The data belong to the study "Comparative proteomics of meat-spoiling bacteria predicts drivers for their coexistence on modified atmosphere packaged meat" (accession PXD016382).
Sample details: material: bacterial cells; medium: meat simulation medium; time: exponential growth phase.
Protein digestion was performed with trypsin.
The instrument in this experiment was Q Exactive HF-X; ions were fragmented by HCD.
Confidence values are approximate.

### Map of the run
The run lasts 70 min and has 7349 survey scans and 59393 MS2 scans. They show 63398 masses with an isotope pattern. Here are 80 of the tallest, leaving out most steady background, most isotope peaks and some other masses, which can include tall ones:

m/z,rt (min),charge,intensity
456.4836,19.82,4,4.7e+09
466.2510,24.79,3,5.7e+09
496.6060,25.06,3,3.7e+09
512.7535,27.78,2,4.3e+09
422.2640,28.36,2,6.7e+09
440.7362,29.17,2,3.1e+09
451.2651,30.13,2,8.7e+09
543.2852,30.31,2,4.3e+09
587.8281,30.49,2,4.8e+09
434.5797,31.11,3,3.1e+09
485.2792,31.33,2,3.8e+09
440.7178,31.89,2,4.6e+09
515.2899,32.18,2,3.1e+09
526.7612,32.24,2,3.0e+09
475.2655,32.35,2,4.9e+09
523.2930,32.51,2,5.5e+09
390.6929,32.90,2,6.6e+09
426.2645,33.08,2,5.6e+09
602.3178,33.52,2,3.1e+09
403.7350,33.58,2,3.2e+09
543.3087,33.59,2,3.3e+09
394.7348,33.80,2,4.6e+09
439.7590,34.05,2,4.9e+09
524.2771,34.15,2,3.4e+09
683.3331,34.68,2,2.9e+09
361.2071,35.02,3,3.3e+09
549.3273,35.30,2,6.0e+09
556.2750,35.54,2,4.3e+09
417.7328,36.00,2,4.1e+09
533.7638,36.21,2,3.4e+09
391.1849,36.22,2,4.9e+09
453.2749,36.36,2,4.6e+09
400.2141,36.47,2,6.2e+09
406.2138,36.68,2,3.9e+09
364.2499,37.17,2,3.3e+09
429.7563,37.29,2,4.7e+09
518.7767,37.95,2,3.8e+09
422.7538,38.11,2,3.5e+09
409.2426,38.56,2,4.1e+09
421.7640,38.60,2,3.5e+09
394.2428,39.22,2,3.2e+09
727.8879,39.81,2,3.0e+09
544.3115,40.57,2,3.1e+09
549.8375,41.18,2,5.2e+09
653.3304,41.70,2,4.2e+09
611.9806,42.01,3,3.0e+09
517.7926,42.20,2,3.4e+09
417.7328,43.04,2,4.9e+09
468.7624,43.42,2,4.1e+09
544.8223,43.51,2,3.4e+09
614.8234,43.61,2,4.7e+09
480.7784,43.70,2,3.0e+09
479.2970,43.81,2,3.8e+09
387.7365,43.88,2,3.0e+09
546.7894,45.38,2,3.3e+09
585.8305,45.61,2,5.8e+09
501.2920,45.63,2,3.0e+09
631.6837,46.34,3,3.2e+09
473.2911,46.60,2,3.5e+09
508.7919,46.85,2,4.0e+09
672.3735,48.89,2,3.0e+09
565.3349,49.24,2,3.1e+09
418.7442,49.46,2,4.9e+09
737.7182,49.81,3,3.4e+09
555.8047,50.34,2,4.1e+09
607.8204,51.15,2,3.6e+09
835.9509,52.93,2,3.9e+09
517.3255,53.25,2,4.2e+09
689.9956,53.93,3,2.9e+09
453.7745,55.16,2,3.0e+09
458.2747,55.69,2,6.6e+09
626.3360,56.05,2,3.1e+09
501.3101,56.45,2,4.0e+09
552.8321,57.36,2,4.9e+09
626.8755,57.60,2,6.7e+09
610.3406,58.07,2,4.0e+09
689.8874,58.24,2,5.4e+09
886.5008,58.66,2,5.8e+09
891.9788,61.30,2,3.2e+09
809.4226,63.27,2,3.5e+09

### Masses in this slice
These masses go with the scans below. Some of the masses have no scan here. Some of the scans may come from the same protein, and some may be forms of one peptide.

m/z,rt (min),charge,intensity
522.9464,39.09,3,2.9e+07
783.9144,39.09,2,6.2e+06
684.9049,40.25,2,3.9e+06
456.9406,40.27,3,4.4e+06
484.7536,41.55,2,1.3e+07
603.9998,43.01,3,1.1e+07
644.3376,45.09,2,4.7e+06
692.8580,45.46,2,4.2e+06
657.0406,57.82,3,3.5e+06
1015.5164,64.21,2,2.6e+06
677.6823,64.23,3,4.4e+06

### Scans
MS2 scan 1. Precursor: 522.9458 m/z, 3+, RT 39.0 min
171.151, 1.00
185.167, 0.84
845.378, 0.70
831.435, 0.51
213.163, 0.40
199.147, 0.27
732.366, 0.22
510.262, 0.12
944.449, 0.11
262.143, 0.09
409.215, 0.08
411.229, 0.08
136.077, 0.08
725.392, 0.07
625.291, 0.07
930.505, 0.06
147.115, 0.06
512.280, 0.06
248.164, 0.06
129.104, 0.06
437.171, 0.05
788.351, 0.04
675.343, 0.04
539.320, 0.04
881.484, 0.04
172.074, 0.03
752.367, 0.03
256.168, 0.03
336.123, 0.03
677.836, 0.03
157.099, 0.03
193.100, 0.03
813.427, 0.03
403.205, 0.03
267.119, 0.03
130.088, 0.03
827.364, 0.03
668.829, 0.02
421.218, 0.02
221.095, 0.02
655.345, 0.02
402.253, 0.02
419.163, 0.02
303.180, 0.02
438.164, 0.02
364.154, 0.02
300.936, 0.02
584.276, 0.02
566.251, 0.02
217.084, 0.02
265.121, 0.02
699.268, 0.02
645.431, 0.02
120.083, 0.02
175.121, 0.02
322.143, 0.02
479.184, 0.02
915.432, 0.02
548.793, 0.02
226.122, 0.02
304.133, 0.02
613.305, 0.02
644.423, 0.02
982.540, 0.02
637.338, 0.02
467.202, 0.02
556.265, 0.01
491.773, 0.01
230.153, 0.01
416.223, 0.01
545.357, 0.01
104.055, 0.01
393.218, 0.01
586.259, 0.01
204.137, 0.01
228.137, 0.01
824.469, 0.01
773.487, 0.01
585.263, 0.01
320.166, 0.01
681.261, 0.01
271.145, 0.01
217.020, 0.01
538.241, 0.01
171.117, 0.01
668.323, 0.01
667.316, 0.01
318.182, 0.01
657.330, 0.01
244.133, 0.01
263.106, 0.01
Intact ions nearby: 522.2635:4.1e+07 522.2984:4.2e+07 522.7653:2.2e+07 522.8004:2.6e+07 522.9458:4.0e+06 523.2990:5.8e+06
Suggested sequence: VIEENTGVWHVQR
Match confidence: 99%
Protein: GNAT family acetyltransferase YjcF (C122C_1023, A0ABM9V4I0)
Fragment assignments:
ion	m/z
a2	185.167
b2	213.163
y5	725.392
y4	539.320
y7	881.484
y11++	677.836
y11-H2O++	668.829
y3	402.253
y2	303.180
y1	175.121
y9++	548.793
y8	982.540
y8++	491.773
y6	824.469
b6-H2O	668.323
Probably co-isolated: VVGYDTFDK/2 at m/z 522.26, with y1 147.115, b2 199.147, b3 256.168, y2 262.143, y3 409.215, y4 510.262, y5 625.291, y6 788.351, y7 845.378, y8 944.449

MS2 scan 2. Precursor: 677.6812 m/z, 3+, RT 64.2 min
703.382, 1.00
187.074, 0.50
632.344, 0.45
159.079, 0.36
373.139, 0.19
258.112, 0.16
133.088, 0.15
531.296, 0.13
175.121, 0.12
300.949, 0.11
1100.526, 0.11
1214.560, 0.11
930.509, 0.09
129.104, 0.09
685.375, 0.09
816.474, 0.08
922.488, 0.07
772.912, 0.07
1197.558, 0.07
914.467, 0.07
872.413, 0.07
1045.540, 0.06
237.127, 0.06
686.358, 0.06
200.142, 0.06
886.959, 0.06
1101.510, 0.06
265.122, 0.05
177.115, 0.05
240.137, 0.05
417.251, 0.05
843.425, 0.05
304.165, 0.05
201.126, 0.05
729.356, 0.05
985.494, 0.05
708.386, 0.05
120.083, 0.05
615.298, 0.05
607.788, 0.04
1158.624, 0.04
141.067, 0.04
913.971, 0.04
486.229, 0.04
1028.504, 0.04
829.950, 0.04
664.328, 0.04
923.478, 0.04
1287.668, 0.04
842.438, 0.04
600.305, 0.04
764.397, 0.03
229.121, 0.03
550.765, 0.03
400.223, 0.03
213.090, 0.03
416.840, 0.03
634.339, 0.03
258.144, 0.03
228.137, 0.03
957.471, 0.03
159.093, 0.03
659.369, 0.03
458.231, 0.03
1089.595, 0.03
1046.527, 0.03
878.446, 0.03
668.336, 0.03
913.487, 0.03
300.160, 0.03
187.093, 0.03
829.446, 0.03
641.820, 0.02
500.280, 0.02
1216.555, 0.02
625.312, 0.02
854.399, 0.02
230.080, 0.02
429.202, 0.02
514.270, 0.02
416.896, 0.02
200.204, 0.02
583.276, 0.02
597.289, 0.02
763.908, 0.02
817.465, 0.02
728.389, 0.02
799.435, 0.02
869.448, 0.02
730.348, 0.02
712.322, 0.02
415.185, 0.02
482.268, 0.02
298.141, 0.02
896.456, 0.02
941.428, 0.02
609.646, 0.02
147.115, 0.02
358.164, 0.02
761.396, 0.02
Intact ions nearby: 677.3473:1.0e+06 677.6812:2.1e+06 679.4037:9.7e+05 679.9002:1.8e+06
Suggested sequence: DAADIEKELDNIATNLER as its M+1 isotope
Match confidence: 99%
Protein: Nucleoside hydrolase (KII88_09260, A0AB35G1V9)
Fragment assignments:
ion	m/z
y6	703.382
b2	187.074
y5	632.344
a2	159.079
b4	373.139
b3	258.112
y4	531.296
y1	175.121
b10	1100.526
b11	1214.560
y8	930.509
y6-H2O	685.375
y7	816.474
y16++	922.488
y13++	772.912
y16-NH3++ iso1	914.467
b8	872.413
y9	1045.540
y6-NH3	686.358
int NI-CO	200.142
y15++	886.959
y3	417.251
y2	304.165
int DI-CO	201.126
b9	985.494
y12++	708.386
b11++	607.788
y10	1158.624
y16-NH3++	913.971
b5	486.229
y9-NH3	1028.504
y14++ iso1	829.950
b12++	664.328
y11	1287.668
y13-NH3++	764.397
int DI	229.121
b10++	550.765
y3-NH3	400.223
int NI	228.137
a5	458.231
y15-NH3++	878.446
y8-NH3	913.487
int ADI	300.160
y14++	829.446
int IEKE	500.280
b8-H2O	854.399
int DN	230.080
int ADIE	429.202
y4-NH3	514.270
y13-H2O++	763.908
y7-NH3	799.435
int DIE	358.164

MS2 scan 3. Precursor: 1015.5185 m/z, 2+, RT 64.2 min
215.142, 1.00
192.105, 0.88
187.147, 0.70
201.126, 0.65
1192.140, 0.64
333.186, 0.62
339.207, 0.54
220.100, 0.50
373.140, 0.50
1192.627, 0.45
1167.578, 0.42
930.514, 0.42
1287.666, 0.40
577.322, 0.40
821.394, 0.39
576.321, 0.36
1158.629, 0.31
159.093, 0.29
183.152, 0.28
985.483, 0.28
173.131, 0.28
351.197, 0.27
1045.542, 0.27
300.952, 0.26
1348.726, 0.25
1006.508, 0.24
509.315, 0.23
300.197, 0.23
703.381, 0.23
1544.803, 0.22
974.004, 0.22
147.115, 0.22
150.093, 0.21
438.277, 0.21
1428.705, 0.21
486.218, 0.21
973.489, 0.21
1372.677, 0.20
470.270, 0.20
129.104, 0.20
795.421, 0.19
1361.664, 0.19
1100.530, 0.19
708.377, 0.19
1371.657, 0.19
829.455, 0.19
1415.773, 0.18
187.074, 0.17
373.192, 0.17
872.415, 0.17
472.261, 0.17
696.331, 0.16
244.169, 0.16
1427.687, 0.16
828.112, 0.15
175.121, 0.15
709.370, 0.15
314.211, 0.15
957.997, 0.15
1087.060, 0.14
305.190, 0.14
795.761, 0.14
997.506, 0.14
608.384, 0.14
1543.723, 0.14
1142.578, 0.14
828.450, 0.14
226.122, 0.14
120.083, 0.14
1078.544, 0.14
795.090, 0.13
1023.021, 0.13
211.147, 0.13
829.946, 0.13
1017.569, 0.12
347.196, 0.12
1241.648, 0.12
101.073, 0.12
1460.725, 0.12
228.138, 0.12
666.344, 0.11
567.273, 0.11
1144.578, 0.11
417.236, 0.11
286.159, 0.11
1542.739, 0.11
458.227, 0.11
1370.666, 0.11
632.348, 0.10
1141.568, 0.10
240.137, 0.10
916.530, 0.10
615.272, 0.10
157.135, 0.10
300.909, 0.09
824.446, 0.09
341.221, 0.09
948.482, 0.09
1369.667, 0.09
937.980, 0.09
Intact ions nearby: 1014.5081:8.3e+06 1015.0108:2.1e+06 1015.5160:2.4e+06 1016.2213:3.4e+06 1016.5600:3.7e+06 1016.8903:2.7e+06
Suggested sequence: DAADIEKELDNIATNLER
Match confidence: 99%
Protein: Nucleoside hydrolase (KII88_09260, A0AB35G1V9)
Fragment assignments:
ion	m/z
b4	373.140
y8	930.514
y11	1287.666
y10	1158.629
b9	985.483
y9	1045.542
prec-H2O++	1006.508
y6	703.381
y13	1544.803
b5	486.218
b10	1100.530
y12++	708.377
y14++	829.455
y12	1415.773
b2	187.074
b8	872.415
y1	175.121
y17++	957.997
y2-H2O	286.159
a5	458.227
y5	632.348
b6	615.272

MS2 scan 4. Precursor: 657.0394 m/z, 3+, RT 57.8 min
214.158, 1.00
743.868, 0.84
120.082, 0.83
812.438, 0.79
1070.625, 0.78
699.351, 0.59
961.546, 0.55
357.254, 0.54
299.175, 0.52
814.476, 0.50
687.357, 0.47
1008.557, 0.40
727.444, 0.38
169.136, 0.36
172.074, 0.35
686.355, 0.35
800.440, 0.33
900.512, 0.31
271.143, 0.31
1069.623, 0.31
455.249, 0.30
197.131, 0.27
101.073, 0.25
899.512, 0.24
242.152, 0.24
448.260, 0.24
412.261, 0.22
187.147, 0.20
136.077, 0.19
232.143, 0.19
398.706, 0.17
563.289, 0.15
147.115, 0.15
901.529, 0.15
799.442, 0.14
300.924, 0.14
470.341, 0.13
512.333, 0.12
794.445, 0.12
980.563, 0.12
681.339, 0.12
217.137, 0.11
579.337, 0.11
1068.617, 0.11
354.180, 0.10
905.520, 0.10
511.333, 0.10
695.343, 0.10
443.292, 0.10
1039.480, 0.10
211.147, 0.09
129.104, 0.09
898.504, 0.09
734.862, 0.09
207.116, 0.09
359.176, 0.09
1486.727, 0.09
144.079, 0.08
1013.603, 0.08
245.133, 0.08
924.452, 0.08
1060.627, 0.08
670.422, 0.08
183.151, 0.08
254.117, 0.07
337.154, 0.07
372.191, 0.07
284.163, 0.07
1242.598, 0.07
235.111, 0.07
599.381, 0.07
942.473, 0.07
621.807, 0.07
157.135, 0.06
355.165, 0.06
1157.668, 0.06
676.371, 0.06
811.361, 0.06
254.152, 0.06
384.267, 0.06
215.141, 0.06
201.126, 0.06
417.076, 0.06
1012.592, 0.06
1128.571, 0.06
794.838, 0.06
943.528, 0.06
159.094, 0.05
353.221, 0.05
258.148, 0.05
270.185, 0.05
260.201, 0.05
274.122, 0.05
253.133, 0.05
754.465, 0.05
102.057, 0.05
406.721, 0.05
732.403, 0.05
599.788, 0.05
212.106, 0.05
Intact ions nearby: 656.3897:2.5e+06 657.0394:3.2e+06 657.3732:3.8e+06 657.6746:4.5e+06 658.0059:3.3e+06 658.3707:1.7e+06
Suggested sequence: EANRLDIPVFSGAELPLK
Match confidence: 99%
Protein: Nucleoside hydrolase (KII88_09260, A0AB35G1V9)
Fragment assignments:
ion	m/z
immonium F	120.082
b7	812.438
b6	699.351
y9	961.546
y3	357.254
y8	814.476
b9	1008.557
y7	727.444
b8++	455.249
y1	147.115
y4	470.341
a9	980.563
b6-H2O	681.339
y11++	579.337
y1-H2O	129.104
y10	1060.627
y6	670.422
y5	599.381
y11	1157.668
y9-H2O	943.528
y2	260.201
a1	102.057
b7++	406.721

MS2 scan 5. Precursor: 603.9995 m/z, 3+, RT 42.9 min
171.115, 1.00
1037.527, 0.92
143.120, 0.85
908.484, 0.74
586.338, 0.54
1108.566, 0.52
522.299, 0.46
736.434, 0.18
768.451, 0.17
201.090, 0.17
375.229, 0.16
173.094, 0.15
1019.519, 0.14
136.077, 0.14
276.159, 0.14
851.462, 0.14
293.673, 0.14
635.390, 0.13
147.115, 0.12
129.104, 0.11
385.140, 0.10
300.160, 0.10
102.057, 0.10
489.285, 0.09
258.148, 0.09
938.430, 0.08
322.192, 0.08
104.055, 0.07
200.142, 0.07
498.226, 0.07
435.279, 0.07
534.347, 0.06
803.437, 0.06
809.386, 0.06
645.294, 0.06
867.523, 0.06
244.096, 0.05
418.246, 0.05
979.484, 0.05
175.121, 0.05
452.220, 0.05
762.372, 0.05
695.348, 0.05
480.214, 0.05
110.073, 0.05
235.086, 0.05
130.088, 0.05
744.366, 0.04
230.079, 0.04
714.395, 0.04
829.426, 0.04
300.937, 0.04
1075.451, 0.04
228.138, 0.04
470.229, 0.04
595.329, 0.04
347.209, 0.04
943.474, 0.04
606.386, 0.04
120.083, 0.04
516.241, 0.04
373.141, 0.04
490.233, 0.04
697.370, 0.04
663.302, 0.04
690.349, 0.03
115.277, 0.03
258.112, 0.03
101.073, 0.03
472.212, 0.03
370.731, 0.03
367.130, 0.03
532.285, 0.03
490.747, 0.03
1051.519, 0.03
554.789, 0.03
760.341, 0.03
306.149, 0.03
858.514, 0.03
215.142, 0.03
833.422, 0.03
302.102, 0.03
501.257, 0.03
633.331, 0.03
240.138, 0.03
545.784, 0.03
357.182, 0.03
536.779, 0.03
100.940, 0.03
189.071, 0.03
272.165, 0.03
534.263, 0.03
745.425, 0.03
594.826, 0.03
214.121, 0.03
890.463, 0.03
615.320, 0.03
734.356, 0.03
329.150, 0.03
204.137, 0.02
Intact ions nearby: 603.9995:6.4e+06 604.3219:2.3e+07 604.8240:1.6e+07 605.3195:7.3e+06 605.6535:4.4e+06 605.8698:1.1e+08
Suggested sequence: ALHIVAYVNDQPAATAR
Match confidence: 99%
Protein: GNAT family acetyltransferase YjcF (C122C_1023, A0ABM9V4I0)
Fragment assignments:
ion	m/z
y6	586.338
b7	768.451
immonium Y	136.077
y6++	293.673
y5	489.285
b3	322.192
b4	435.279
b5	534.347
b8	867.523
y4	418.246
y1	175.121
immonium H	110.073
y7	714.395
y8	829.426
y3	347.209
y9	943.474
y7-NH3	697.370
immonium Q	101.073
Probably co-isolated: VAEGDTIFVEK/2 at m/z 604.32, with y1 147.115, b2 171.115, y2 276.159, b3 300.160, b4 357.182, y3 375.229, b5 472.212, y4 522.299, y5 635.390, y6 736.434, y7 851.462, y8 908.484, y9 1037.527, y10 1108.566

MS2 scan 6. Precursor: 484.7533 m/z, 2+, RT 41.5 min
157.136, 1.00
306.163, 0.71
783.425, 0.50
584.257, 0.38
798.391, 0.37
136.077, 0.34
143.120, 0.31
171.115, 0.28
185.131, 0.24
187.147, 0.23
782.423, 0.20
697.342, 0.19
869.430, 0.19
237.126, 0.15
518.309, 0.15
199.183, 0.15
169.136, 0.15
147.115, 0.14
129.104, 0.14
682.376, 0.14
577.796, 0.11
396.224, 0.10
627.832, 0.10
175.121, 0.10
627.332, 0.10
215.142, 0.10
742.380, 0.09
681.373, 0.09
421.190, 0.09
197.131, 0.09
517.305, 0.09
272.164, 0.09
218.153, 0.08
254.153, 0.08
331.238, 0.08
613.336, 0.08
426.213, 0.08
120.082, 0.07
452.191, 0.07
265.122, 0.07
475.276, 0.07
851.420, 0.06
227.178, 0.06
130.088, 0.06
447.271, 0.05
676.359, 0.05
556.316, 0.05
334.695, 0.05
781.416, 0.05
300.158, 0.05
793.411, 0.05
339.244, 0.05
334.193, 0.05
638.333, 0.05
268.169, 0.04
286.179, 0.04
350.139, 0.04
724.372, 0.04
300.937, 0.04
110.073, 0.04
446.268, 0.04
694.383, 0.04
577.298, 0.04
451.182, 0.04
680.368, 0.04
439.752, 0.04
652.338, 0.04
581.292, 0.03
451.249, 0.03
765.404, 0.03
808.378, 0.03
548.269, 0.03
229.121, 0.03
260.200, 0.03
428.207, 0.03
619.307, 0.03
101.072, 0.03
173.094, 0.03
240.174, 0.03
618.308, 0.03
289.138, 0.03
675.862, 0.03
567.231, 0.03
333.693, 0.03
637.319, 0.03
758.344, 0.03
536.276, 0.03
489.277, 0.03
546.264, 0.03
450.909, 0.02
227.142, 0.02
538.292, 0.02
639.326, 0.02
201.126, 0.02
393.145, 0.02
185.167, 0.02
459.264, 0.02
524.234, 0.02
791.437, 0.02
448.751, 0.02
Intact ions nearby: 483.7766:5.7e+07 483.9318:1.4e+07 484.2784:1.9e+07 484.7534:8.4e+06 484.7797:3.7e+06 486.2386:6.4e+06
Suggested sequence: VATLYDMR
Match confidence: 99%
Protein: GNAT family acetyltransferase YjcF (C122C_1023, A0ABM9V4I0)
Fragment assignments:
ion	m/z
y2	306.163
y4	584.257
y6	798.391
immonium Y	136.077
a2	143.120
b2	171.115
y5	697.342
y7	869.430
y1	175.121
y3	421.190
b3	272.164
b3-H2O	254.153
y7-H2O++	426.213
y7-H2O	851.420
int ATL-H2O	268.169
int ATL	286.179
y2-NH3	289.138
y4-NH3	567.231

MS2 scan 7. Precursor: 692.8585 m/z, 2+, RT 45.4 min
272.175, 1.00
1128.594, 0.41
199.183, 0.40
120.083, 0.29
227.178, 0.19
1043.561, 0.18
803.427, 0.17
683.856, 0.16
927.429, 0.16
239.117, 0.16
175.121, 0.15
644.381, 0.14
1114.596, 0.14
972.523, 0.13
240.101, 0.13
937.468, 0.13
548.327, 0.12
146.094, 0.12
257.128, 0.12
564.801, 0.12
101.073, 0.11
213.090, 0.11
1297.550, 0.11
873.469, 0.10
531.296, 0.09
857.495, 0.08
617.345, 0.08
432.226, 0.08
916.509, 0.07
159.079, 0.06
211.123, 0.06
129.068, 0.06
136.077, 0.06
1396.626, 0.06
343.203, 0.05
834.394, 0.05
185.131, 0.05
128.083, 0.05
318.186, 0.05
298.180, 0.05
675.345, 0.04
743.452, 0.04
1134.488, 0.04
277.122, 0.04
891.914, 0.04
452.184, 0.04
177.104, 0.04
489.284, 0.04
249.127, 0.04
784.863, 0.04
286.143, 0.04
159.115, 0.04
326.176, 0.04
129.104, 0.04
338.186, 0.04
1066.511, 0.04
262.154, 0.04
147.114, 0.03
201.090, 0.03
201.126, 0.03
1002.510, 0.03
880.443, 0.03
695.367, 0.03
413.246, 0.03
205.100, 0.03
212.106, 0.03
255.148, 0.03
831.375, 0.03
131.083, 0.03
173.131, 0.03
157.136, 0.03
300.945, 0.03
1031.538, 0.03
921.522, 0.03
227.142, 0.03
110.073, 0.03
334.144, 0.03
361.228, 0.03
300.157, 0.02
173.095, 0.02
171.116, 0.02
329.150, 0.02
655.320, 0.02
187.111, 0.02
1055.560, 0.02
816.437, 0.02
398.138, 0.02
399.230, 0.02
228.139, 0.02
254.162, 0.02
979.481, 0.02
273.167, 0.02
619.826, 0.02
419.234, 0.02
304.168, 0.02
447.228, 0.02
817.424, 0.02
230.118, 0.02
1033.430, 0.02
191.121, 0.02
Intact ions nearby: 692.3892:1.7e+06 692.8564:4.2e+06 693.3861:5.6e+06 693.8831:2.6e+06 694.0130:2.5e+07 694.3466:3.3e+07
Suggested sequence: QQPDIWQQVSR
Match confidence: 99%
Protein: Nucleoside hydrolase (KII88_09260, A0AB35G1V9)
Fragment assignments:
ion	m/z
y9	1128.594
y6	803.427
prec-H2O++	683.856
b2-H2O	239.117
y1	175.121
b2-NH3	240.101
b2	257.128
y9++	564.801
a1	101.073
y5	617.345
y7	916.509
b4-NH3	452.184
y4	489.284
int PDI	326.176
y2	262.154
y8	1031.538
y3	361.228
y10-H2O++	619.826
Probably co-isolated: SALAADNVLVQER/2 at m/z 693.38, with b2 159.079, y2 304.168, b4 343.203, y3 432.226, y4 531.296, y5 644.381, y6 743.452, y7 857.495, y8 972.523, y9 1043.561, y10 1114.596

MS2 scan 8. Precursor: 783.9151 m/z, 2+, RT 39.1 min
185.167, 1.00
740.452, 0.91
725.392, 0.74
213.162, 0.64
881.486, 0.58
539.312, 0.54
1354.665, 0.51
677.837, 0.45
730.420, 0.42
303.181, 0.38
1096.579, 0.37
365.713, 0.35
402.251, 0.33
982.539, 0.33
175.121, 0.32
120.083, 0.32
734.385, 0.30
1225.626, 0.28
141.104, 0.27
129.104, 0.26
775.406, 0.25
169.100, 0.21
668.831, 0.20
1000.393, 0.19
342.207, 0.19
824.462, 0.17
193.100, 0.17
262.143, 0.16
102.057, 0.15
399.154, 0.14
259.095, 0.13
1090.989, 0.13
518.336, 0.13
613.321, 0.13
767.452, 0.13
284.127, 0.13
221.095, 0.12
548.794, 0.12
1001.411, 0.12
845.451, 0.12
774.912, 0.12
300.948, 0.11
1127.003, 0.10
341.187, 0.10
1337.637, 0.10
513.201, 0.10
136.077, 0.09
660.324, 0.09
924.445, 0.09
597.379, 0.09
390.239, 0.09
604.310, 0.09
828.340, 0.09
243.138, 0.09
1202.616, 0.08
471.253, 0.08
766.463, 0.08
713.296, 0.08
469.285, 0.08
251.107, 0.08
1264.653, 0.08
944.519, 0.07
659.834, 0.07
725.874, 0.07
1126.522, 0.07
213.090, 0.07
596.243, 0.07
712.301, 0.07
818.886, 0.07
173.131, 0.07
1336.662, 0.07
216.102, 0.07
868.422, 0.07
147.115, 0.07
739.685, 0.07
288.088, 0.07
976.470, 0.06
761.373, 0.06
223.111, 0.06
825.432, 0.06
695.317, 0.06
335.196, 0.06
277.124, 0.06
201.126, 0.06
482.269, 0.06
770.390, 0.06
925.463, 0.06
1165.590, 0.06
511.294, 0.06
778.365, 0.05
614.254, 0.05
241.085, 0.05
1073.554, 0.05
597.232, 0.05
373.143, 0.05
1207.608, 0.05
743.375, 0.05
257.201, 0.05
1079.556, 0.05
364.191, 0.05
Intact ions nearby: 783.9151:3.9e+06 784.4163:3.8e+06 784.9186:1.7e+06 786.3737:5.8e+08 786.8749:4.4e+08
Same neutral mass as scan 1, at another charge and at about the same time. Shared peaks include that scan's y3, y4, y5, y6, y7, y8, y9++ and y11++.
Suggested sequence: VIEENTGVWHVQR
Match confidence: 99%
Protein: GNAT family acetyltransferase YjcF (C122C_1023, A0ABM9V4I0)
Fragment assignments:
ion	m/z
a2	185.167
y5	725.392
b2	213.162
y7	881.486
y4	539.312
y11	1354.665
y11++	677.837
y2	303.181
y9	1096.579
y3	402.251
y8	982.539
y1	175.121
y12++	734.385
y10	1225.626
prec-NH3++	775.406
y11-H2O++	668.831
b3	342.207
y6	824.462
immonium E	102.057
int EE	259.095
y10++	613.321
y9++	548.794
prec-H2O++	774.912
y11-NH3	1337.637
y10-H2O++	604.310
int IE	243.138
b4	471.253
b11	1264.653
y12-NH3++	725.874
y11-H2O	1336.662
int NT	216.102
b10	1165.590
int EE-H2O	241.085
int EEN	373.143
y10-H2O	1207.608
b7	743.375
y9-NH3	1079.556

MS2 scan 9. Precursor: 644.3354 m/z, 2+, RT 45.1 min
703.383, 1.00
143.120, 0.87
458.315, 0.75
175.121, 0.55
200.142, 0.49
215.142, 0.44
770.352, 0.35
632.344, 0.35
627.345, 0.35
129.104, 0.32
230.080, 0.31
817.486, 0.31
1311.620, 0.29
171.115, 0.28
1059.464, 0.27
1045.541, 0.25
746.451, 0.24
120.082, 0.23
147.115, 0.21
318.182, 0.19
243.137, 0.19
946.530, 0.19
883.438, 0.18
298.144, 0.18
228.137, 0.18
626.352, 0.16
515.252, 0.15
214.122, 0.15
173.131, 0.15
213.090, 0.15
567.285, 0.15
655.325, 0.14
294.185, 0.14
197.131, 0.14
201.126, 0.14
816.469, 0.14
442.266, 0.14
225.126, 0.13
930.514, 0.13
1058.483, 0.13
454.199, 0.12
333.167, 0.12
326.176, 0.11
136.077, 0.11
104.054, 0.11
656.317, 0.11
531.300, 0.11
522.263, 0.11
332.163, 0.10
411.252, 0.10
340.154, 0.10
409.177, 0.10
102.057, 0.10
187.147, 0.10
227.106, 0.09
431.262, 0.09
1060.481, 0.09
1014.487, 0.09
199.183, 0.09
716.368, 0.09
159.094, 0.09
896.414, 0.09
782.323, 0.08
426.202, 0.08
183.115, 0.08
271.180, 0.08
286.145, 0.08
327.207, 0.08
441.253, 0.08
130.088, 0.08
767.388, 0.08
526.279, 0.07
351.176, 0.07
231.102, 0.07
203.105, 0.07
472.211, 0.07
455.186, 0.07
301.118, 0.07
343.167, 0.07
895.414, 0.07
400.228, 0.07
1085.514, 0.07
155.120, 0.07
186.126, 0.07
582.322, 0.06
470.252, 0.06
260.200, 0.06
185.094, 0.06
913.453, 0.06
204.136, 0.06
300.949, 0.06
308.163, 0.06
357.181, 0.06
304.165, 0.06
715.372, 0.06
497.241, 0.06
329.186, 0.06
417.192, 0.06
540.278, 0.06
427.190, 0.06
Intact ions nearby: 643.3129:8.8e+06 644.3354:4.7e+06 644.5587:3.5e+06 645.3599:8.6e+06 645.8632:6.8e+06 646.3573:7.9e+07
Against scan 3, the neutral mass is about 742.37 Da lighter. Recurring here: scan 3's y1, y5, y6, y8 and y9.
Suggested sequence: ELDNIATNLER
Match confidence: 90%
Protein: Nucleoside hydrolase (KII88_09260, A0AB35G1V9)
Fragment assignments:
ion	m/z
y6	703.383
y1	175.121
a2	215.142
y5	632.344
y9	1045.541
b2	243.137
b5-H2O	567.285
y7	816.469
b2-H2O	225.126
y8	930.514
b4-H2O	454.199
y4	531.300
b3-H2O	340.154
a1	102.057
b4	472.211
b4-NH3	455.186
int LDN	343.167
y3-NH3	400.228
y5-NH3++	308.163
int NLE	357.181
y2	304.165
int TNL	329.186

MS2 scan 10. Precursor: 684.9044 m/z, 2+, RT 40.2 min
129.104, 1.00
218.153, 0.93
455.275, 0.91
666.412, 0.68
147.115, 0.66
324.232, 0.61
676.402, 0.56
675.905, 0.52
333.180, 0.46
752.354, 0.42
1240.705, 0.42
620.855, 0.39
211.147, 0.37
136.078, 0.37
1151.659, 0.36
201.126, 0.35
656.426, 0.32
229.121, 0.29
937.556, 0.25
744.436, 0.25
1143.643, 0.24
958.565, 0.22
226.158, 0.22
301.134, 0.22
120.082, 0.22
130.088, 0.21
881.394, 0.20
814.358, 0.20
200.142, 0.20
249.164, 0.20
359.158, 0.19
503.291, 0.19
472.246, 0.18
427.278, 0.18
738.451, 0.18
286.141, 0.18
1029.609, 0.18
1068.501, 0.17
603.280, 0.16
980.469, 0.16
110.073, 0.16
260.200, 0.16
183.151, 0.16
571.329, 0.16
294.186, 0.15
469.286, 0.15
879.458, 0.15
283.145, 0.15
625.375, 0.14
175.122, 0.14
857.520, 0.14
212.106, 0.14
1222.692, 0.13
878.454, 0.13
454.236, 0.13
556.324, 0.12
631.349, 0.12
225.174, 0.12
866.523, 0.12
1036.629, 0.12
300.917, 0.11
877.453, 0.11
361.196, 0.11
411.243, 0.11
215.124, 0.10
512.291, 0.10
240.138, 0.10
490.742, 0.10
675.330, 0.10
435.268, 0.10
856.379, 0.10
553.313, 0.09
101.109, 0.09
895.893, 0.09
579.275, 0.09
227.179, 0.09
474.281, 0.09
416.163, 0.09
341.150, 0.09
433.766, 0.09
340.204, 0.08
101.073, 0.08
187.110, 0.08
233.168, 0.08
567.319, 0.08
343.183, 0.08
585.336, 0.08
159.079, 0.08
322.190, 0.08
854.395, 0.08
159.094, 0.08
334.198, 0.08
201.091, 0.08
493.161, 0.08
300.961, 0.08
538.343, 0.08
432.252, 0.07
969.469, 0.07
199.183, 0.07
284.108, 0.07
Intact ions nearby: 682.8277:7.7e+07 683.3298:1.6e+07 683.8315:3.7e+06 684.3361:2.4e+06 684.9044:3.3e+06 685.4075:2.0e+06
Suggested sequence: KPNATILQAVDAK
Match confidence: 99%
Protein: Nucleoside hydrolase (KII88_09260, A0AB35G1V9)
Fragment assignments:
ion	m/z
y1-H2O	129.104
y2	218.153
y1	147.115
prec-NH3++	676.402
prec-H2O++	675.905
y3	333.180
y12	1240.705
y12++	620.855
b11	1151.659
y2-NH3	201.126
b9	937.556
y7	744.436
y11	1143.643
y9	958.565
b2	226.158
y1-NH3	130.088
y2-H2O	200.142
y5	503.291
b7	738.451
int AVD	286.141
y10	1029.609
b9++	469.286
int PNA	283.145
b6	625.375
y8	857.520
b12	1222.692
y6	631.349
b8	866.523
b10	1036.629
b4	411.243
b5	512.291
a1	101.109
b8++	433.766
b3	340.204
immonium Q	101.073
b11-H2O++	567.319
b3-H2O	322.190
y4	432.252

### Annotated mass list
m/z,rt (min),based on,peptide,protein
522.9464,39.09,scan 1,VIEENTGVWHVQR,GNAT family acetyltransferase YjcF (A0ABM9V4I0)
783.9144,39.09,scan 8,VIEENTGVWHVQR,GNAT family acetyltransferase YjcF (A0ABM9V4I0)
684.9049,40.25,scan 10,KPNATILQAVDAK,Nucleoside hydrolase (A0AB35G1V9)
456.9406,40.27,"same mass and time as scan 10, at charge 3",KPNATILQAVDAK,Nucleoside hydrolase (A0AB35G1V9)
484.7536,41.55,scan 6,VATLYDMR,GNAT family acetyltransferase YjcF (A0ABM9V4I0)
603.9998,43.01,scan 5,ALHIVAYVNDQPAATAR,GNAT family acetyltransferase YjcF (A0ABM9V4I0)
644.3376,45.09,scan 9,ELDNIATNLER,Nucleoside hydrolase (A0AB35G1V9)
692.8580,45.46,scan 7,QQPDIWQQVSR,Nucleoside hydrolase (A0AB35G1V9)
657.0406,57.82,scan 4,EANRLDIPVFSGAELPLK,Nucleoside hydrolase (A0AB35G1V9)
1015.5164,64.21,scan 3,DAADIEKELDNIATNLER,Nucleoside hydrolase (A0AB35G1V9)
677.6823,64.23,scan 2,DAADIEKELDNIATNLER as its M+1 isotope,Nucleoside hydrolase (A0AB35G1V9)

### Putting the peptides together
- Scans 1, 5, 6 and 8: 3 peptides of GNAT family acetyltransferase YjcF (C122C_1023, A0ABM9V4I0). These scans cover residues 47-84 of its 147 residues.
- Scans 2, 3, 4, 7, 9 and 10: 5 peptides of Nucleoside hydrolase (KII88_09260, A0AB35G1V9). These scans cover residues 56-73, 137-147, 286-298 and 312-329 of its 331 residues.